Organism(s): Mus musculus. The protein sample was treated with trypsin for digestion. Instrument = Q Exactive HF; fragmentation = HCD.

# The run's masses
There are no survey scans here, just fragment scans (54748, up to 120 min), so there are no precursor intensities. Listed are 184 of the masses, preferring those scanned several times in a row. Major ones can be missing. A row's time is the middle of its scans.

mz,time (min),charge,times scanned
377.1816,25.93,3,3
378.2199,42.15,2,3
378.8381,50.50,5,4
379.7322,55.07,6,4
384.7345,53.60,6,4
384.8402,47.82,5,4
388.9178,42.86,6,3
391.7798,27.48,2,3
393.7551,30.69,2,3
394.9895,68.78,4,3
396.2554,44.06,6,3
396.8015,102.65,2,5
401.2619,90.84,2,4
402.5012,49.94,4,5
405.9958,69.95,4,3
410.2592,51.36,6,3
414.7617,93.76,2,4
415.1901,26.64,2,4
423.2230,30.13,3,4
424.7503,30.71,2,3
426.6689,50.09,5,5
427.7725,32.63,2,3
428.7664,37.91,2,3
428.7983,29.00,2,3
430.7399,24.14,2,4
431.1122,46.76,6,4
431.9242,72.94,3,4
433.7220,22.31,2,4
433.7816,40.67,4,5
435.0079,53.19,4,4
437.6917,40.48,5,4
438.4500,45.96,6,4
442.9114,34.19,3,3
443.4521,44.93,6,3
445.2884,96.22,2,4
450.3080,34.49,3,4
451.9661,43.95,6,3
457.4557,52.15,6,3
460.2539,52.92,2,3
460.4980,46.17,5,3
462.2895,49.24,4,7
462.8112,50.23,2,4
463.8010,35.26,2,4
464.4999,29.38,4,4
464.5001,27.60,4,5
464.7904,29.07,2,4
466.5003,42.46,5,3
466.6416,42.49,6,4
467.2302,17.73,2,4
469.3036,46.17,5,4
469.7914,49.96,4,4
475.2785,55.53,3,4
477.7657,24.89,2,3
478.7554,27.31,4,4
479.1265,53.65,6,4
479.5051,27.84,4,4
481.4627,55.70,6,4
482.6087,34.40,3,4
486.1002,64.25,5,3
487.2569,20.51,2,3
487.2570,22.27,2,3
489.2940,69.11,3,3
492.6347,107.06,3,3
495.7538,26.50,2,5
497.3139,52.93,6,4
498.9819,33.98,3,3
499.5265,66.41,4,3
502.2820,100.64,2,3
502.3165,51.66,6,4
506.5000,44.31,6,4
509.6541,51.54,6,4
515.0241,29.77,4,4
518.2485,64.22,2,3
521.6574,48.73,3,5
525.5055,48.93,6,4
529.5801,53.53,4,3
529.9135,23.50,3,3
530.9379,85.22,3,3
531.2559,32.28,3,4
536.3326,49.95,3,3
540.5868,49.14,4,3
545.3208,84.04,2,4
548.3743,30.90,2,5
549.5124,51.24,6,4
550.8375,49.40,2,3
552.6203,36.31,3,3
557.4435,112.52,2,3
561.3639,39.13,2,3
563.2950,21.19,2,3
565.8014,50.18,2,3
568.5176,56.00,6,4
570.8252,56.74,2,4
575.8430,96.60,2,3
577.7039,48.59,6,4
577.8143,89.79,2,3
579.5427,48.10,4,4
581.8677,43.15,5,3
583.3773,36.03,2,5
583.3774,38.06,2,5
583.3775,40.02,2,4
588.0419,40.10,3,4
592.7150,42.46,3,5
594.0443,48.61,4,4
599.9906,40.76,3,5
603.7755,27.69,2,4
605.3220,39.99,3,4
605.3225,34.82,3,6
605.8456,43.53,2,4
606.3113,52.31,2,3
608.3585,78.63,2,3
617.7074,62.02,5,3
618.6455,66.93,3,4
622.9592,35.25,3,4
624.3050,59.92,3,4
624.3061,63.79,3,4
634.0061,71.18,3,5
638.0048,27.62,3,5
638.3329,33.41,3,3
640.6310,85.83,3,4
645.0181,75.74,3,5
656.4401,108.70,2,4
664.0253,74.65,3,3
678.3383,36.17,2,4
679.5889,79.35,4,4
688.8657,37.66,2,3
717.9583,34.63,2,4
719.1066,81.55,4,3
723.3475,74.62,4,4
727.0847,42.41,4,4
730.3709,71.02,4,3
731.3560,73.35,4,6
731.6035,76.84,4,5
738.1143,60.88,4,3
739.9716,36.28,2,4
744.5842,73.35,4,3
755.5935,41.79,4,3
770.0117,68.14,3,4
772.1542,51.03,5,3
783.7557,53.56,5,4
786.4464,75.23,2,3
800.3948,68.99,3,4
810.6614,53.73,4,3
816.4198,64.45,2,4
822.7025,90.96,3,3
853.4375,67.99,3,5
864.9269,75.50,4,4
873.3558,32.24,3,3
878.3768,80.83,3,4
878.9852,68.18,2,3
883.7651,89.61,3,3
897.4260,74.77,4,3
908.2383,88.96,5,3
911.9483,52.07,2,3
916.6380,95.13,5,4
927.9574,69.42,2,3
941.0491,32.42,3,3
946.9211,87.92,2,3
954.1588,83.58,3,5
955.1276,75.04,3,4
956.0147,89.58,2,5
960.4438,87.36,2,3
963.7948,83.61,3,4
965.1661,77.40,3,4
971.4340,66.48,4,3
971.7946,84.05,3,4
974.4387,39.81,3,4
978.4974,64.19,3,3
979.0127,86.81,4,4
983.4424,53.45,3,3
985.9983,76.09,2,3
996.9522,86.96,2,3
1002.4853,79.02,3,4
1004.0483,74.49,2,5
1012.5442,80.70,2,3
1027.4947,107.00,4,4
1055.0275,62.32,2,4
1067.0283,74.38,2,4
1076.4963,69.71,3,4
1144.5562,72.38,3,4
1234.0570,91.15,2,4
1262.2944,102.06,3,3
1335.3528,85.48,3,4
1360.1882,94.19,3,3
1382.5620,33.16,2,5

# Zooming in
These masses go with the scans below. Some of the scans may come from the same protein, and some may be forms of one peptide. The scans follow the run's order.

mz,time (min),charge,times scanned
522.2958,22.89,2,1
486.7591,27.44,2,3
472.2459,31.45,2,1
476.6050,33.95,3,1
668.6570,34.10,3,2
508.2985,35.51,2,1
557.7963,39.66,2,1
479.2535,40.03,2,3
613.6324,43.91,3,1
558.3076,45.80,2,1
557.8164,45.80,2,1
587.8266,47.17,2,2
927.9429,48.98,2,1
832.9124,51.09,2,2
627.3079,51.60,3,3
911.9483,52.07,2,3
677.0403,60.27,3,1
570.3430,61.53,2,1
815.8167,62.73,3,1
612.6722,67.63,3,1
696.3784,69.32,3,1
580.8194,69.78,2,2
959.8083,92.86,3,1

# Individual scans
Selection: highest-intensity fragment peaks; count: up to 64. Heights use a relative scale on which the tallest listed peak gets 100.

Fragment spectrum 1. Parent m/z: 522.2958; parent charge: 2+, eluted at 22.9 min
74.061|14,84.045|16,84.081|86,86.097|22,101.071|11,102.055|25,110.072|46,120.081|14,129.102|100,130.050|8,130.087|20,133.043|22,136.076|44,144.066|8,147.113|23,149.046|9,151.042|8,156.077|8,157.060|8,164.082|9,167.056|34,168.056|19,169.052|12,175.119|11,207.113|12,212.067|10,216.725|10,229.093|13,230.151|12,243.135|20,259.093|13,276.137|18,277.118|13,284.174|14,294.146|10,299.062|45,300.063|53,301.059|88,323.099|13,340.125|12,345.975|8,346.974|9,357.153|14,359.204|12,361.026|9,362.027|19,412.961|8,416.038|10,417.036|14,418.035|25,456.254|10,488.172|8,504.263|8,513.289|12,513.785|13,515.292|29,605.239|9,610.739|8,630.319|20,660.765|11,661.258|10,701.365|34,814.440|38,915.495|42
Best match: KTLADGVPSR
ID confidence: secure, 99%
Peak annotations:
mz,ion
74.061,imm. T
84.081,imm. K-NH3
86.097,imm. L/I
175.119,y1+
230.151,b2+
359.204,y3+
513.289,prec-H2O++
513.785,prec-NH3++
515.292,y5+
630.319,y6+
701.365,y7+
814.440,y8+
915.495,y9+

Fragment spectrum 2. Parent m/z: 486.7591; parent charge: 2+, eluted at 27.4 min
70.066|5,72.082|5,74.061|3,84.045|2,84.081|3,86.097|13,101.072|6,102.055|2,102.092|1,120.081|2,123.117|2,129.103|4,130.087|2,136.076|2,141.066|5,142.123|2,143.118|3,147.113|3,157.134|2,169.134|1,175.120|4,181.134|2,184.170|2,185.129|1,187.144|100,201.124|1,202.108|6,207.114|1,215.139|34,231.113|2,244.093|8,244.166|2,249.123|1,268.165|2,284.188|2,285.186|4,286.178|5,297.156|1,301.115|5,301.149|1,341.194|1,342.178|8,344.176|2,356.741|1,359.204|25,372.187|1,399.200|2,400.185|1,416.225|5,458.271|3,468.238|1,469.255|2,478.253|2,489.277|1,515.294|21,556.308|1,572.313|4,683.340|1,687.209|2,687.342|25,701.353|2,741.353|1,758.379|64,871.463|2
Compared with scan 1, the neutral mass is about 71.07 Da lighter. Shared peaks include scan 1's y1+, y3+ and y5+.
Best match: TLAD[+57.0215]GVPSR
ID confidence: favoured, 75%
Peak annotations:
mz,ion
70.066,imm. P
72.082,imm. V
74.061,a1+
86.097,imm. L/I
157.134,int(LA-CO)
175.120,y1+
185.129,int(LA)
187.144,a2+
215.139,b2+
244.093,int(AD[+57.0215])
268.165,b3-H2O+
286.178,b3+
301.115,int(AD[+57.0215]G)
341.194,y3-H2O+
342.178,y3-NH3+
344.176,y6++
359.204,y3+
400.185,int(AD[+57.0215]GV)
458.271,y4+
515.294,y5+
687.342,y6+
741.353,y7-NH3+
758.379,y7+
871.463,y8+

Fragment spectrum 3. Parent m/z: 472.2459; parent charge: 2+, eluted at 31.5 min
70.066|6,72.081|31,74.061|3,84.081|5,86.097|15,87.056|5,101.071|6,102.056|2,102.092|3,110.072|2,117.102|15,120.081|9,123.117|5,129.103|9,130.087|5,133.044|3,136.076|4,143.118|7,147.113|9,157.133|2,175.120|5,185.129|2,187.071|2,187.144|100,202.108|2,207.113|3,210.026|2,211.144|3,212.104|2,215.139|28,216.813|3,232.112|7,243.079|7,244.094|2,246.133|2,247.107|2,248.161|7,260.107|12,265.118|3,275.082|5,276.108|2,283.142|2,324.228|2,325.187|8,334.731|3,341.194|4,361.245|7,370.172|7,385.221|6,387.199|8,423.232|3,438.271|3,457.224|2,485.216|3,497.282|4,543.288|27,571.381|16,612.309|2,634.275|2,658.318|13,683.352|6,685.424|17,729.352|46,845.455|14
Best match: TLADGVPS[+27.9949]R
ID confidence: probable, 90%
Peak annotations:
mz,ion
70.066,imm. P
72.081,imm. V
74.061,a1+
86.097,imm. L/I
157.133,int(LA-CO)
175.120,y1+
185.129,int(LA)
187.071,int(AD)
187.144,a2+
215.139,b2+
244.094,int(ADG)
370.172,y3-NH3+
387.199,y3+
543.288,y5+
658.318,y6+
729.352,y7+

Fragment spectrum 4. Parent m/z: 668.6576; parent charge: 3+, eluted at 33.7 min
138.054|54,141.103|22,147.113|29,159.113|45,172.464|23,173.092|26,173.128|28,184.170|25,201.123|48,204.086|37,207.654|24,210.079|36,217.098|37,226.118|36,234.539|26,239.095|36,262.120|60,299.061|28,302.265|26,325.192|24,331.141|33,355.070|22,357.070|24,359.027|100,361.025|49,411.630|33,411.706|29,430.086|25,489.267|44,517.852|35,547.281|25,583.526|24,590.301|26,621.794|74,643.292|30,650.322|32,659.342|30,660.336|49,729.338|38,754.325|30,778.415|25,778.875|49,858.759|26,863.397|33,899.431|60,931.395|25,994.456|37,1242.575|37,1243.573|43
Best match: FNSVVTNPQGH[+57.0215]YNPSTGK
ID confidence: outside chance, 30%
Peak annotations:
mz,ion
147.113,y1+
262.120,b2+
331.141,b3-H2O+
489.267,y5+
547.281,b5+
621.794,y11++
729.338,y13++
754.325,int(PQGH[+57.0215]YN)
778.875,y14++
863.397,y16-NH3++
1242.575,y11+
1243.573,y11+ 13C

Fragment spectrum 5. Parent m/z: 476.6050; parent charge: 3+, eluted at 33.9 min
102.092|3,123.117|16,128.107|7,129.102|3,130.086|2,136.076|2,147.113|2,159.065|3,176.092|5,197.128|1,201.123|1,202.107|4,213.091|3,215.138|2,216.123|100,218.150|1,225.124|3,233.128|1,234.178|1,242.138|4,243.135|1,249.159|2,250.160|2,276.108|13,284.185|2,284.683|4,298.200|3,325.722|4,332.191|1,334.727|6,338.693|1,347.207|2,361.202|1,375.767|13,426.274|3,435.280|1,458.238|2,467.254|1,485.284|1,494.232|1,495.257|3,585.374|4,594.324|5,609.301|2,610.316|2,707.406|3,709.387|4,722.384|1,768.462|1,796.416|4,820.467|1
Best match: QGKS[-18.0106]PQLLVYNAK
ID confidence: outside chance, 30%
Peak annotations:
mz,ion
129.102,y1-H2O+
130.086,y1-NH3+
136.076,imm. Y
147.113,y1+
201.123,y2-NH3+
218.150,y2+
332.191,y3+
361.202,b7++
495.257,y4+
594.324,y5+
707.406,y6+

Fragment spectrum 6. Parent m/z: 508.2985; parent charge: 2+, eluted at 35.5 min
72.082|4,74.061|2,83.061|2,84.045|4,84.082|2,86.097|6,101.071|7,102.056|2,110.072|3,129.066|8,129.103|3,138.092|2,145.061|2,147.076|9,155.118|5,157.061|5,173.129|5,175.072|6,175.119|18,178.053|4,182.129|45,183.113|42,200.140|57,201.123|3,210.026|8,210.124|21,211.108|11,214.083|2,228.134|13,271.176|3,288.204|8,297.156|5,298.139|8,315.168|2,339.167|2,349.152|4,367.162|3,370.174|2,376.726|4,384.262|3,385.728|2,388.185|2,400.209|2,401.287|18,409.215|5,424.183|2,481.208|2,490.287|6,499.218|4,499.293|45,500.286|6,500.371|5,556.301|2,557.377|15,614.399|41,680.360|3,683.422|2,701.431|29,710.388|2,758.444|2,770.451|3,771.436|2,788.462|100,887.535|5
Best match: QVSSGGVLLR
ID confidence: secure, 99%
Peak annotations:
mz,ion
72.082,imm. V
84.045,imm. Q-NH3
86.097,imm. L/I
101.071,a1+
145.061,int(SG)
147.076,int(SS-CO)
157.061,int(SS-H2O)
175.072,int(SS)
175.119,y1+
200.140,a2+
210.124,b2-H2O+
211.108,b2-NH3+
228.134,b2+
271.176,y2-NH3+
288.204,y2+
297.156,b3-H2O+
298.139,b3-NH3+
315.168,b3+
384.262,y3-NH3+
385.728,y8-H2O++
401.287,y3+
499.218,b6-NH3+
499.293,prec-H2O++
557.377,y5+
614.399,y6+
683.422,y7-H2O+
701.431,y7+
710.388,b8-H2O+
770.451,y8-H2O+
771.436,y8-NH3+
788.462,y8+
887.535,y9+

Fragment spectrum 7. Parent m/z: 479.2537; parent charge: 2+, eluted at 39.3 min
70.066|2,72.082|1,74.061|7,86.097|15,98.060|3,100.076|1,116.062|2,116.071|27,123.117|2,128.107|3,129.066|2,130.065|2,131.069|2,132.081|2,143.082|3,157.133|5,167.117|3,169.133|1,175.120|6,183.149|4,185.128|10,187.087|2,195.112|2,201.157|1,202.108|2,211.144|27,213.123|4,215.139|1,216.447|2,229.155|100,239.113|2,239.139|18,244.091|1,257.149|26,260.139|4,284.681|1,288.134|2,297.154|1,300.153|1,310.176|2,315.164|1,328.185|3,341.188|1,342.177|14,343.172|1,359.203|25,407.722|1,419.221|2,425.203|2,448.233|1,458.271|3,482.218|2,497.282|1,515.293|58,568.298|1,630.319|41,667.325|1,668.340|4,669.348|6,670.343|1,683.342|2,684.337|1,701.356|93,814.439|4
Against scan 1, the neutral mass is about 86.08 Da lighter. Shared peaks include that scan's y1+, y3+, y5+, y6+, y7+ and y8+.
Best match: [+42.0106]-TLADGVPSR
ID confidence: favoured, 80%
Peak annotations:
mz,ion
70.066,imm. P
72.082,imm. V
74.061,imm. T
86.097,imm. L/I
116.071,a1+
157.133,int(LA-CO)
175.120,y1+
185.128,int(LA)
229.155,a2+
239.139,b2-H2O+
244.091,int(ADG)
257.149,b2+
300.153,int(LAD)
310.176,b3-H2O+
328.185,b3+
342.177,y3-NH3+
359.203,y3+
407.722,y8++
425.203,b4-H2O+
458.271,y4+
497.282,y5-H2O+
515.293,y5+
630.319,y6+
683.342,y7-H2O+
684.337,y7-NH3+
701.356,y7+
814.439,y8+

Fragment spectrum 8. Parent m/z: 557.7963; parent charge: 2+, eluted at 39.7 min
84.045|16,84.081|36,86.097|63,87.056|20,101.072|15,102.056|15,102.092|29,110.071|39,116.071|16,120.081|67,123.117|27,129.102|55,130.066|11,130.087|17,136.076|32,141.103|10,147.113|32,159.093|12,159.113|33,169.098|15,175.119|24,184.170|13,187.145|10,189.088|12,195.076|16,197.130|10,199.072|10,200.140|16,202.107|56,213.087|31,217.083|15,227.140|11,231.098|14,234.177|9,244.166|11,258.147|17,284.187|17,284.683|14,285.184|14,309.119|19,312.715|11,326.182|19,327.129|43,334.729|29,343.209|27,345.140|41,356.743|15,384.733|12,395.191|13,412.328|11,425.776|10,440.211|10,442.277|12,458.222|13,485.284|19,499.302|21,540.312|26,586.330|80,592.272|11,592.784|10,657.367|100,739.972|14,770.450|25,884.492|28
Best match: [+42.0106]-TSNLASGVPAR
ID confidence: probable, 85%
Peak annotations:
mz,ion
86.097,imm. L/I
87.056,imm. N
116.071,a1+
175.119,y1+
213.087,b2-H2O+
231.098,b2+
326.182,y3-NH3+
327.129,b3-H2O+
343.209,y3+
345.140,b3+
440.211,b4-H2O+
442.277,y4+
458.222,b4+
499.302,y5+
586.330,y6+
657.367,y7+
770.450,y8+
884.492,y9+

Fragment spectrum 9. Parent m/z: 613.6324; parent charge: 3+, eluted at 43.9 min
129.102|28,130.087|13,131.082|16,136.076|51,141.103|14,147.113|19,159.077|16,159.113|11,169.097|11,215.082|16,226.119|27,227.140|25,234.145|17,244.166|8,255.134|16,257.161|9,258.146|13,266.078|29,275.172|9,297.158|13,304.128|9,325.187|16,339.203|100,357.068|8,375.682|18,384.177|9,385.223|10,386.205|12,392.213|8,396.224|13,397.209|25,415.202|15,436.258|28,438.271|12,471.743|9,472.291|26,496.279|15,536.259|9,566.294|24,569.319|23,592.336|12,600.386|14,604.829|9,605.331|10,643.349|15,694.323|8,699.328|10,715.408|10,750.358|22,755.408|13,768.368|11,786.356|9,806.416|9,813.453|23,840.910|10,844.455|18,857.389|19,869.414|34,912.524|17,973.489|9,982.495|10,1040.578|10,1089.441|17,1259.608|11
Best match: ASGNIHNYLTW[+15.9949]YQQK
ID confidence: probable, 90%
Peak annotations:
mz,ion
129.102,y1-H2O+
130.087,y1-NH3+
131.082,a2+
136.076,imm. Y
147.113,y1+
159.077,b2+
257.161,y2-H2O+
258.146,y2-NH3+
275.172,y2+
386.205,y3-NH3+
536.259,b10++
566.294,y4+
694.323,b7+
768.368,y5+
840.910,y13++
857.389,b8+
869.414,y6+
982.495,y7+
1259.608,y9+

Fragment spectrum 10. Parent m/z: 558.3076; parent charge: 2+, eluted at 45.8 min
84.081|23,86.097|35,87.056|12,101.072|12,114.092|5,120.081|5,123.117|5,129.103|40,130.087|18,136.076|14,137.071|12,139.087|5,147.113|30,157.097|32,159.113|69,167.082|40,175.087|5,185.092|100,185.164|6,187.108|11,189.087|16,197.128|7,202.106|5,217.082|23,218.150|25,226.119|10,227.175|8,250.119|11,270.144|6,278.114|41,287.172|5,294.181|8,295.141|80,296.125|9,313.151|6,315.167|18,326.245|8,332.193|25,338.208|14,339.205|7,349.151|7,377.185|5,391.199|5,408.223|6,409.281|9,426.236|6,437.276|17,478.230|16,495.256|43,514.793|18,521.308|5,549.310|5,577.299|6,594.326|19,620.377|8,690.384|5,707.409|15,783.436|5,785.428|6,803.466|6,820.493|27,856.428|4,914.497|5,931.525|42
Best match: SPQ[-17.0265]LLVYNAK
ID confidence: favoured, 70%
Peak annotations:
mz,ion
84.081,imm. K-NH3
86.097,imm. L/I
87.056,imm. N
129.103,y1-H2O+
130.087,y1-NH3+
136.076,imm. Y
147.113,y1+
157.097,a2+
167.082,b2-H2O+
185.092,b2+
218.150,y2+
227.175,int(LL)
278.114,b3-H2O+
296.125,b3+
315.167,y3-NH3+
326.245,int(LLV)
332.193,y3+
338.208,int(Q[-17.0265]LL)
349.151,int(YNA)
377.185,int(VYN)
391.199,b4-H2O+
437.276,int(Q[-17.0265]LLV)
478.230,y4-NH3+
495.256,y4+
514.793,y9++
577.299,y5-NH3+
594.326,y5+
690.384,y6-NH3+
707.409,y6+
803.466,y7-NH3+
820.493,y7+
914.497,y8-NH3+
931.525,y8+

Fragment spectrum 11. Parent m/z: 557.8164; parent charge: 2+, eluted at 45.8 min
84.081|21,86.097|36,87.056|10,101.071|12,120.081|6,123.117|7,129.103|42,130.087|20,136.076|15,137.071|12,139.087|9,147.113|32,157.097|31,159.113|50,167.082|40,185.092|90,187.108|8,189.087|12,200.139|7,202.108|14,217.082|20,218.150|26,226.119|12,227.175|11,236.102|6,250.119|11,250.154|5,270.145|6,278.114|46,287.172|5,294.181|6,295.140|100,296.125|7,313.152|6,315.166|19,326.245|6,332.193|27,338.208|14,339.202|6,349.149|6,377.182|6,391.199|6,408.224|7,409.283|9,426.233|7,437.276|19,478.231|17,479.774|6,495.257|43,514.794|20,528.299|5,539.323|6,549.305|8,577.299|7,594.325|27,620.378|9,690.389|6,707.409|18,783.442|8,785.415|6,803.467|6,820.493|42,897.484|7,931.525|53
Best match: S[-18.0106]PQLLVYNAK
ID confidence: probable, 90%
Peak annotations:
mz,ion
84.081,imm. K-NH3
86.097,imm. L/I
87.056,imm. N
101.071,imm. Q
129.103,y1-H2O+
130.087,y1-NH3+
136.076,imm. Y
139.087,a2+
147.113,y1+
167.082,b2+
200.139,y2-H2O+
218.150,y2+
226.119,int(PQ)
227.175,int(LL)
278.114,b3-NH3+
295.140,b3+
315.166,y3-NH3+
326.245,int(LLV)
332.193,y3+
339.202,int(PQL)
349.149,int(YNA)
377.182,int(VYN)
391.199,b4-NH3+
408.224,b4+
478.231,y4-NH3+
495.257,y4+
514.794,y9-NH3++
549.305,prec-NH3++
577.299,y5-NH3+
594.325,y5+
620.378,b6+
690.389,y6-NH3+
707.409,y6+
783.442,b7+
803.467,y7-NH3+
820.493,y7+
897.484,b8+
931.525,y8-NH3+

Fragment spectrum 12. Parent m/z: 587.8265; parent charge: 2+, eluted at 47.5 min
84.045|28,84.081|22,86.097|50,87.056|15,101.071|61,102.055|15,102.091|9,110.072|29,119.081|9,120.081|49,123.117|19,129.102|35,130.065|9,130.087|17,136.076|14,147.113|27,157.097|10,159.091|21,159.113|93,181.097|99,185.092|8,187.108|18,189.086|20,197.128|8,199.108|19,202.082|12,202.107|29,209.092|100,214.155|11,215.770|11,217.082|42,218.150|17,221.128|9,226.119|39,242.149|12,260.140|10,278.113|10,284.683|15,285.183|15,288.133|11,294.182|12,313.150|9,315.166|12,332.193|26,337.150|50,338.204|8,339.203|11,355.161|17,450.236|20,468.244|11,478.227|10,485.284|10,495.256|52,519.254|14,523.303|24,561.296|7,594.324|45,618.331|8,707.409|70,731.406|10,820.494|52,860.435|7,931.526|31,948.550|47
Relative to scan 11, the neutral mass is about 60.02 Da heavier. Recurring here: scan 11's y1+, y2+, y3+, y4+, y5+, y6+ and y7+. Shifted by that mass: scan 11's b3+ to 355.161, b4+ to 468.244.
Best match: [+42.0106]-SPQLLVYNAK
ID confidence: probable, 85%
Peak annotations:
mz,ion
84.045,imm. Q-NH3
84.081,imm. K-NH3
86.097,imm. L/I
87.056,imm. N
101.071,imm. Q
102.055,a1+
129.102,y1-H2O+
130.087,y1-NH3+
136.076,imm. Y
147.113,y1+
199.108,a2+
209.092,b2-H2O+
214.155,int(QL-CO)
218.150,y2+
226.119,int(PQ)
242.149,int(QL)
278.113,int(YN)
315.166,y3-NH3+
332.193,y3+
337.150,b3-H2O+
339.203,int(PQL)
355.161,b3+
450.236,b4-H2O+
468.244,b4+
478.227,y4-NH3+
495.256,y4+
523.303,y9++
594.324,y5+
707.409,y6+
820.494,y7+
931.526,y8-NH3+
948.550,y8+

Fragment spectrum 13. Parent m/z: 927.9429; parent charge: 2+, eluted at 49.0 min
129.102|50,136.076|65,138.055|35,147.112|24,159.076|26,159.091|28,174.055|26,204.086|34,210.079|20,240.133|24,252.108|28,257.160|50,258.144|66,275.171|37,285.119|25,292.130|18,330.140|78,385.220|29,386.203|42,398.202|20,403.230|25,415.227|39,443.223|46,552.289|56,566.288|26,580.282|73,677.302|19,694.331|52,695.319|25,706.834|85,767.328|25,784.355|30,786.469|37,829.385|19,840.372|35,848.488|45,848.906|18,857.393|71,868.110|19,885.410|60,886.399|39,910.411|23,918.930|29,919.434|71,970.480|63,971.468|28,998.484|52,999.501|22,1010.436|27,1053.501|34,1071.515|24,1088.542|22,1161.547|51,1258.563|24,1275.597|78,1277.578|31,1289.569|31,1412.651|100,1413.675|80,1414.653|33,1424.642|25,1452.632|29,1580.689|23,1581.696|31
Relative to scan 9, the neutral mass is about 16.00 Da heavier. The peaks in common include scan 9's b2+, b7+, b8+, y1+, y2+ and y4+. Shifted by that mass, divided by the ion's charge: that scan's y5+ to 784.355, y6+ to 885.410, y7+ to 998.484, y9+ to 1275.597, y13++ to 848.906.
Best match: ASGNIHNYLTW[+31.9898]YQQK
ID confidence: probable, 90%
Peak annotations:
mz,ion
129.102,y1-H2O+
136.076,imm. Y
147.112,y1+
159.076,b2+
159.091,imm. W
252.108,int(HN)
257.160,y2-H2O+
258.144,y2-NH3+
275.171,y2+
292.130,int(YQ)
330.140,b4+
385.220,y3-H2O+
386.203,y3-NH3+
403.230,y3+
415.227,a5+
443.223,b5+
552.289,a6+
566.288,y4+
580.282,b6+
677.302,b7-NH3+
694.331,b7+
706.834,y10++
767.328,y5-NH3+
784.355,y5+
840.372,b8-NH3+
848.906,y13++
857.393,b8+
885.410,y6+
918.930,prec-H2O++
919.434,prec-NH3++
970.480,b9+
998.484,y7+
1053.501,b10-H2O+
1071.515,b10+
1161.547,y8+
1258.563,y9-NH3+
1275.597,y9+
1289.569,b11+
1412.651,y10+
1452.632,b12+
1580.689,b13+
1581.696,b13+ 13C

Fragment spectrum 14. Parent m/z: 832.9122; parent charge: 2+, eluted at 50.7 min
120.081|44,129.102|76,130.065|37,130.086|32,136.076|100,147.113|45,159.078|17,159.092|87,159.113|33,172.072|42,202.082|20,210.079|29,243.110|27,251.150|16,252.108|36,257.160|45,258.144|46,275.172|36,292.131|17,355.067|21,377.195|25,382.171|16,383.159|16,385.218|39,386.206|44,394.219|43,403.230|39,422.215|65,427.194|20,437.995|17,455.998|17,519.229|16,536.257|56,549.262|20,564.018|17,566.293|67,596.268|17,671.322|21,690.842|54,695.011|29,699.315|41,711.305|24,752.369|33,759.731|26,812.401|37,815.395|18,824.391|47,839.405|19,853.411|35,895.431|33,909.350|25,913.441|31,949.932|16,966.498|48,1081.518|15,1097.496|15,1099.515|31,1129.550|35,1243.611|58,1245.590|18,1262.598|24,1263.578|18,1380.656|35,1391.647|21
Against scan 9, the neutral mass is about 174.07 Da lighter. The peaks in common include scan 9's y1+, y2+ and y4+.
Best match: GNIHNYLTWYQQK
ID confidence: secure, 99%
Peak annotations:
mz,ion
129.102,y1-H2O+
130.086,y1-NH3+
136.076,imm. Y
147.113,y1+
159.092,imm. W
172.072,b2+
251.150,int(IH)
252.108,int(HN)
257.160,a3+
258.144,y2-NH3+
275.172,y2+
292.131,int(YQ)
385.218,y3-H2O+
386.206,y3-NH3+
394.219,a4+
403.230,y3+
422.215,b4+
519.229,b5-NH3+
536.257,b5+
549.262,y4-NH3+
566.293,y4+
671.322,a6+
690.842,y10++
699.315,b6+
752.369,y5+
812.401,b7+
824.391,prec-NH3++
853.411,y6+
895.431,b8-H2O+
913.441,b8+
966.498,y7+
1081.518,b9-H2O+
1099.515,b9+
1129.550,y8+
1243.611,y9+
1245.590,b10-NH3+
1262.598,b10+
1380.656,y10+

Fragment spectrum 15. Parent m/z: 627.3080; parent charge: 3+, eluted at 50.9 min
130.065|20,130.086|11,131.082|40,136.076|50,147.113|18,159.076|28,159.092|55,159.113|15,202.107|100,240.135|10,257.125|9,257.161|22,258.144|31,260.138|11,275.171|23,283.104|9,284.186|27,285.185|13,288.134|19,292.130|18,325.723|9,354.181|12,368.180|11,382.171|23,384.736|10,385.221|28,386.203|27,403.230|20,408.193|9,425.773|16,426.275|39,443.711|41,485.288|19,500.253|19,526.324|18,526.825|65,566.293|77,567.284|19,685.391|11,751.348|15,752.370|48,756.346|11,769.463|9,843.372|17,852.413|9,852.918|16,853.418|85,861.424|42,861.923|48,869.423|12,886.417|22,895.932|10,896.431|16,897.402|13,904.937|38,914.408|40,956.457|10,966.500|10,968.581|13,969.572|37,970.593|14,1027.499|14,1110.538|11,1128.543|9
Relative to scan 13, the neutral mass is about 25.03 Da heavier. Shared peaks include scan 13's b2+, y1+, y2+, y3+ and y4+. Shifted by that mass, divided by the ion's charge: scan 13's y13++ to 861.424.
Best match: ASGNIH[+57.0215]NYLTWYQQK
ID confidence: favoured, 65%
Peak annotations:
mz,ion
130.086,y1-NH3+
131.082,a2+
136.076,imm. Y
147.113,y1+
159.076,b2+
159.092,imm. W
257.125,int(QQ)
257.161,y2-H2O+
258.144,y2-NH3+
260.138,int(TW-CO)
275.171,y2+
288.134,int(TW)
292.130,int(YQ)
368.180,y5-NH3++
385.221,y3-H2O+
386.203,y3-NH3+
403.230,y3+
566.293,y4+
751.348,b7+
752.370,y5+
852.413,y13-H2O++
852.918,y13-H2O++ 13C
853.418,y6+
861.424,y13++
861.923,y13++ 13C
886.417,a8+
895.932,y14-H2O++
896.431,y14-NH3++
904.937,y14++
914.408,b8+
966.500,y7+
1027.499,b9+
1110.538,b10-H2O+
1128.543,b10+

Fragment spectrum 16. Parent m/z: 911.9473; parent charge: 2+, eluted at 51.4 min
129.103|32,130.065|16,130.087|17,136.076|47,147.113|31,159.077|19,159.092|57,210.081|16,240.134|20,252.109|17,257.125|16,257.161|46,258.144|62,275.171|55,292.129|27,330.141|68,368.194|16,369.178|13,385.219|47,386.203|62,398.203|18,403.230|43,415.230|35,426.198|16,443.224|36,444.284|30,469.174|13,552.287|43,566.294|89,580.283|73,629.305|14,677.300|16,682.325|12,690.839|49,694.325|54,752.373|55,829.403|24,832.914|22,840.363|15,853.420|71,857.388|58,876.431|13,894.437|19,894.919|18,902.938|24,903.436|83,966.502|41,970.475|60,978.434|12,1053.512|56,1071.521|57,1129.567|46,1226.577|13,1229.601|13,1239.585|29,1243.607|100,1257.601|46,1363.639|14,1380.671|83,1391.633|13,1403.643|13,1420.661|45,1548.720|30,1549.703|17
Relative to scan 9, the neutral mass is about 16.00 Da lighter. Recurring here: scan 9's b2+, b7+, b8+, y1+, y2+ and y4+. Shifted by that mass, divided by the ion's charge: that scan's y5+ to 752.373, y6+ to 853.420, y7+ to 966.502, y9+ to 1243.607, y13++ to 832.914.
Best match: ASGNIHNYLTWYQQK
ID confidence: secure, 99%
Peak annotations:
mz,ion
129.103,y1-H2O+
130.087,y1-NH3+
136.076,imm. Y
147.113,y1+
159.077,b2+
159.092,imm. W
252.109,int(HN)
257.125,int(QQ)
257.161,y2-H2O+
258.144,y2-NH3+
275.171,y2+
292.129,int(YQ)
330.141,b4+
385.219,y3-H2O+
386.203,y3-NH3+
403.230,y3+
415.230,a5+
426.198,b5-NH3+
443.224,b5+
552.287,a6+
566.294,y4+
580.283,b6+
629.305,b11++
677.300,b7-NH3+
682.325,y10-NH3++
690.839,y10++
694.325,b7+
752.373,y5+
832.914,y13++
840.363,b8-NH3+
853.420,y6+
857.388,b8+
876.431,y14++
902.938,prec-H2O++
903.436,prec-NH3++
966.502,y7+
970.475,b9+
1053.512,b10-H2O+
1071.521,b10+
1129.567,y8+
1226.577,y9-NH3+
1229.601,a11+
1239.585,b11-H2O+
1243.607,y9+
1257.601,b11+
1363.639,y10-NH3+
1380.671,y10+
1403.643,b12-NH3+
1420.661,b12+
1548.720,b13+

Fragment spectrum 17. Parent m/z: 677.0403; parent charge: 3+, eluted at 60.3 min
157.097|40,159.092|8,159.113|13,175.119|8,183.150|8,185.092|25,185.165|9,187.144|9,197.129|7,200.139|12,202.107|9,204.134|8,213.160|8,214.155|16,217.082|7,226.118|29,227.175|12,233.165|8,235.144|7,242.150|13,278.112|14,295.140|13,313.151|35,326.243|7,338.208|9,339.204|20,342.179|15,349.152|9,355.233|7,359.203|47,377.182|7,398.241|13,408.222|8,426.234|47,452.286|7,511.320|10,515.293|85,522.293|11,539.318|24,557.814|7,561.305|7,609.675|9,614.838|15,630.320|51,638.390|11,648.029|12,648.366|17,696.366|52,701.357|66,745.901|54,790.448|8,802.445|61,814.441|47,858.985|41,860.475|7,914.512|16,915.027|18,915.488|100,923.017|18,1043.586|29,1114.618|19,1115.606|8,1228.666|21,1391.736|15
Against scan 1, the neutral mass is about 985.52 Da heavier. Shared peaks include scan 1's y1+, y3+, y5+, y6+, y7+ and y8+.
Best match: SPQLLVYNAKTLADGVPSR
ID confidence: secure, 99%
Peak annotations:
mz,ion
157.097,a2+
175.119,y1+
185.092,b2+
185.165,int(LV-CO)
197.129,int(VP)
200.139,int(AK)
213.160,int(LV)
214.155,int(QL-CO)
226.118,int(PQ)
227.175,int(LL)
242.150,int(QL)
278.112,int(YN)
295.140,b3-H2O+
313.151,b3+
326.243,int(LLV)
339.204,int(PQL)
342.179,y3-NH3+
349.152,int(YNA)
355.233,int(QLL)
359.203,y3+
377.182,int(VYN)
398.241,a4+
408.222,b4-H2O+
426.234,b4+
452.286,int(PQLL)
511.320,a5+
515.293,y5+
522.293,y10++
539.318,b5+
557.814,b10++
614.838,y12++
630.320,y6+
638.390,b6+
648.029,y18+++
648.366,y18+++ 13C
696.366,y13++
701.357,y7+
745.901,y14++
802.445,y15++
814.441,y8+
858.985,y16++
914.512,y17-NH3++
915.488,b8+
923.017,y17++
1043.586,y10+
1114.618,b10+
1228.666,y12+
1391.736,y13+

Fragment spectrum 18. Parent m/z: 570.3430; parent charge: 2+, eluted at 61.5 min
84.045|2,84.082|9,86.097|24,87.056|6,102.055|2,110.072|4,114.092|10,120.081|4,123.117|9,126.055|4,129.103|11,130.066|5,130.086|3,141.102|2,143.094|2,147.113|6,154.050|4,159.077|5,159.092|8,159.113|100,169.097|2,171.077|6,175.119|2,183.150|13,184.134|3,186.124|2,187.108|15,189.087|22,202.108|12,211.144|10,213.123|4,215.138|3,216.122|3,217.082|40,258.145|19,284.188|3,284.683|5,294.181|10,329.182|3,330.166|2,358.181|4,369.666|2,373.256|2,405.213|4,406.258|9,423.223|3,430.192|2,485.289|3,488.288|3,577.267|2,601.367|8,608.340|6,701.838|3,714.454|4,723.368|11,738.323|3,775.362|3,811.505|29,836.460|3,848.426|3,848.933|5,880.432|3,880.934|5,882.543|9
Best match: TGVAPIIDVVR
ID confidence: secure, 99%
Peak annotations:
mz,ion
86.097,imm. L/I
159.077,b2+
175.119,y1+
258.145,b3+
329.182,b4+
373.256,y3+
406.258,y7++
488.288,y4+
601.367,y5+
714.454,y6+
811.505,y7+
882.543,y8+

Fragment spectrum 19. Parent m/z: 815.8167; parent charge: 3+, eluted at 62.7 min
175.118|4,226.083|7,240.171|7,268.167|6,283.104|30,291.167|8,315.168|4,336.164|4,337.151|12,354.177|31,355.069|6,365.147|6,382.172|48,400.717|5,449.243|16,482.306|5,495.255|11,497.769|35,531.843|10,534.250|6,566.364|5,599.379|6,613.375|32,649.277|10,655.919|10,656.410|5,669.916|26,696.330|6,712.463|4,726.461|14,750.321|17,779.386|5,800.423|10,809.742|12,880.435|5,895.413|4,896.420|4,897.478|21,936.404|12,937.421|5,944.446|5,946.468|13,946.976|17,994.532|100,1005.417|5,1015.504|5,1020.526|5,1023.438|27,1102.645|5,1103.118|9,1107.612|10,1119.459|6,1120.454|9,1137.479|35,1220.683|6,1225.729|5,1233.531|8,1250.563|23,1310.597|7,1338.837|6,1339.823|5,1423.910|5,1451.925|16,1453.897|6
Best match: IKGLVRAPQVYILPPPAEQLSR
ID confidence: probable, 90%
Peak annotations:
mz,ion
175.118,y1+
400.717,y7++
449.243,y8++
482.306,b9++
497.769,y9++
531.843,b10++
613.375,b11++
669.916,b12++
726.461,b13++
800.423,y7+
880.435,y8-NH3+
897.478,y8+
994.532,y9+
1102.645,y20++
1107.612,y10+
1220.683,y11+
1225.729,b11+
1338.837,b12+
1423.910,a13+
1451.925,b13+

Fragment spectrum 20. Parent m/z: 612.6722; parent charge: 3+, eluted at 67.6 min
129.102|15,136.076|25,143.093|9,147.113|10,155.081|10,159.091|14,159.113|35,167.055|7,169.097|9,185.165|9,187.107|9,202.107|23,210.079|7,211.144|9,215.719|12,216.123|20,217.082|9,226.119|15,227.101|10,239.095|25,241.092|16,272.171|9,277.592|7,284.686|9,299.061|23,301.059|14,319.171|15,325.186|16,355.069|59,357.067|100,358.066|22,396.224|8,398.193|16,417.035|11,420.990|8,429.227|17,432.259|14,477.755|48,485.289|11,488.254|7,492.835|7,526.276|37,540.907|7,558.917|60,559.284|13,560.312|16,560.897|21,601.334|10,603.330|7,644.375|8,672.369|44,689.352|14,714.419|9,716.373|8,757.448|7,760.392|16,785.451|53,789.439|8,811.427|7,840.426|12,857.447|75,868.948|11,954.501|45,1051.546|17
Best match: no peptide assigned

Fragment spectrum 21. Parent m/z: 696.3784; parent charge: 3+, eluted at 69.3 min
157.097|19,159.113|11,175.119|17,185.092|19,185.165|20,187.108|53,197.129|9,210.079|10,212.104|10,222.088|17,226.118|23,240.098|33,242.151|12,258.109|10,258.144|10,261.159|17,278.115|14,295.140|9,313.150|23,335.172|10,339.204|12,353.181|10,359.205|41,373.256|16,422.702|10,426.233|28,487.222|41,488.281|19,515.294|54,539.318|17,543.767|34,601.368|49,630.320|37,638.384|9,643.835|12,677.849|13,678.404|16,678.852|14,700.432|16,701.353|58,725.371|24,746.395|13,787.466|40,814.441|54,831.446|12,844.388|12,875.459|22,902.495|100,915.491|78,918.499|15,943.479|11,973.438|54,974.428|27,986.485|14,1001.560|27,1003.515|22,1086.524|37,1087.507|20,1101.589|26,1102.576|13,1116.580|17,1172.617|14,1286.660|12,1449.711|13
Relative to scan 17, this peptide measures about 58.01 Da heavier. Shared peaks include that scan's b6+, b8+, y1+, y3+, y5+, y6+, y7+ and y8+. Moved by the same mass, divided by the ion's charge: scan 17's b10+ to 1172.617, y10+ to 1101.589, y12+ to 1286.660, y12++ to 643.835, y13++ to 725.371.
Best match: SPQLLVYNAK[+58.0055]TLADGVPSR
ID confidence: favoured, 75%
Peak annotations:
mz,ion
157.097,a2+
175.119,y1+
185.092,b2+
295.140,b3-H2O+
313.150,b3+
339.204,int(PQL)
359.205,y3+
426.233,b4+
515.294,y5+
539.318,b5+
630.320,y6+
638.384,b6+
643.835,y12++
701.353,y7+
725.371,y13++
814.441,y8+
831.446,y15++
915.491,b8+
1101.589,y10+
1172.617,b10+
1286.660,y12+
1449.711,y13+

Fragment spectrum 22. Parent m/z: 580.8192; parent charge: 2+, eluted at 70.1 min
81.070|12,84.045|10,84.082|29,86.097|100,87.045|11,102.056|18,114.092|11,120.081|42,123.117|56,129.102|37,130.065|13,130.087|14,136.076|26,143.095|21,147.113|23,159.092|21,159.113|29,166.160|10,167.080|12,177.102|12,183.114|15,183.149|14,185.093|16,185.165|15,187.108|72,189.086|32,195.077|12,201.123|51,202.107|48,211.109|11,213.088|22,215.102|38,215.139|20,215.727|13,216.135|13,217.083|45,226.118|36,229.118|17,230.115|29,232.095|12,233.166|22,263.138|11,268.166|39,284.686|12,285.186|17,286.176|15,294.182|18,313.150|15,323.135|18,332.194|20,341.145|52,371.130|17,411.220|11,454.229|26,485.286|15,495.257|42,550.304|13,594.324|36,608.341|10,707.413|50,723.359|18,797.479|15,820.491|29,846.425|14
Against scan 12, this peptide measures about 14.01 Da lighter. Recurring here: scan 12's y1+, y3+, y4+, y5+, y6+ and y7+. Moved by the same mass: that scan's b3+ to 341.145, b4+ to 454.229.
Best match: [+27.9949]-SPQLLVYNAK
ID confidence: favoured, 75%
Lower-ranked matches: S[+27.9949]PQLLVYNAK (outside chance, 10%)
The site of the modification is ambiguous.
Peak annotations (first sequence):
mz,ion
84.045,imm. Q-NH3
84.082,imm. K-NH3
86.097,imm. L/I
129.102,y1-H2O+
130.087,y1-NH3+
136.076,imm. Y
147.113,y1+
185.093,a2+
195.077,b2-H2O+
201.123,y2-NH3+
213.088,b2+
313.150,a3+
323.135,b3-H2O+
332.194,y3+
341.145,b3+
454.229,b4+
495.257,y4+
594.324,y5+
707.413,y6+
820.491,y7+

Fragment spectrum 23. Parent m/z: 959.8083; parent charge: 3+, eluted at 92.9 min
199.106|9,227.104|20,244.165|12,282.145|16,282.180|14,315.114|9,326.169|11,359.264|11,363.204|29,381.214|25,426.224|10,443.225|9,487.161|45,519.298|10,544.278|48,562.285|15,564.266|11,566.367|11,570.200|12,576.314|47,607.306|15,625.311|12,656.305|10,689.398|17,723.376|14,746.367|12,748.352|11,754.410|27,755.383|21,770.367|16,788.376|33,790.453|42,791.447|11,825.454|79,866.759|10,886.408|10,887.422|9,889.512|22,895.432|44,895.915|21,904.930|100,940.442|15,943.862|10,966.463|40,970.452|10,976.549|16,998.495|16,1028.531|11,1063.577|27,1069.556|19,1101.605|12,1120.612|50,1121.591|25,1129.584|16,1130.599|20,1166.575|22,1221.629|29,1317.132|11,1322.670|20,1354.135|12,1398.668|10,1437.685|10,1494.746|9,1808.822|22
Best match: [+42.0106]-TTPPSVYPLAPGC[+57.0215]GDTTGSSVTLGC[+57.0215]LVK
ID confidence: uncertain, 55%
Peak annotations:
mz,ion
199.106,int(TP)
227.104,b2-H2O+
282.145,int(PPS)
282.180,int(PLA)
359.264,y3+
381.214,int(PPSV)
487.161,int(PGC[+57.0215]GD)
519.298,y4+
544.278,int(PPSVY)
576.314,y5+
607.306,b6-H2O+
625.311,b6+
689.398,y6+
770.367,b7-H2O+
788.376,b7+
790.453,y7+
889.512,y8+
895.915,y18-H2O++
904.930,y18++
940.442,y19++
976.549,y9+
1063.577,y10+
1069.556,b10+
1120.612,y11+
1221.629,y12+
1317.132,y26++
1494.746,y15+
1808.822,y18+

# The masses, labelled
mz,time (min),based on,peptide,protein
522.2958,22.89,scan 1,KTLADGVPSR,Igk
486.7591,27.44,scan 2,TLAD[+57.0215]GVPSR (uncertain),"Igk, if the peptide is right"
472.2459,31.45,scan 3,TLADGVPS[+27.9949]R,Igk
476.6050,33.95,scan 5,QGKS[-18.0106]PQLLVYNAK (only a guess),"Igk, if the peptide is right"
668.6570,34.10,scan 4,FNSVVTNPQGH[+57.0215]YNPSTGK (only a guess),"C1qc, if the peptide is right"
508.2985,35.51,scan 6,QVSSGGVLLR,C1qc
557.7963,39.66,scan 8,[+42.0106]-TSNLASGVPAR,Igkv4-57
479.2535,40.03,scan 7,[+42.0106]-TLADGVPSR (uncertain),"Igk, if the peptide is right"
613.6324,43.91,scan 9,ASGNIHNYLTW[+15.9949]YQQK,a variant or close relative of Igk
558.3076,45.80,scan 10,SPQ[-17.0265]LLVYNAK (uncertain),"Igk, if the peptide is right"
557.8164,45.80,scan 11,S[-18.0106]PQLLVYNAK,Igk
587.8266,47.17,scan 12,[+42.0106]-SPQLLVYNAK,Igk
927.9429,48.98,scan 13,ASGNIHNYLTW[+31.9898]YQQK,a variant or close relative of Igk
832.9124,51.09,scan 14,GNIHNYLTWYQQK,a variant or close relative of Igk
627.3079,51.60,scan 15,ASGNIH[+57.0215]NYLTWYQQK (uncertain),"a variant or close relative of Igk, if the peptide is right"
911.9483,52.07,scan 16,ASGNIHNYLTWYQQK,a variant or close relative of Igk
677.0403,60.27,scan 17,SPQLLVYNAKTLADGVPSR,Igk
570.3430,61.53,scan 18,TGVAPIIDVVR,Rpl27a
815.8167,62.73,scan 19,IKGLVRAPQVYILPPPAEQLSR,Ighg
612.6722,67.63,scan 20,unknown,-
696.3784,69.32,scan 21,SPQLLVYNAK[+58.0055]TLADGVPSR (uncertain),"Igk, if the peptide is right"
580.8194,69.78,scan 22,[+27.9949]-SPQLLVYNAK (site uncertain),Igk
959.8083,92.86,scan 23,[+42.0106]-TTPPSVYPLAPGC[+57.0215]GDTTGSSVTLGC[+57.0215]LVK (uncertain),"Ighg, if the peptide is right"

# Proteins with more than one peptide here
- Scans 1, 3, 9, 11, 12, 13, 14, 16, 17 and 22: 6 peptides of Igk protein (Igk, I6L978) or of its close relatives. Scans 2, 5, 7, 10, 15 and 21 may belong here too.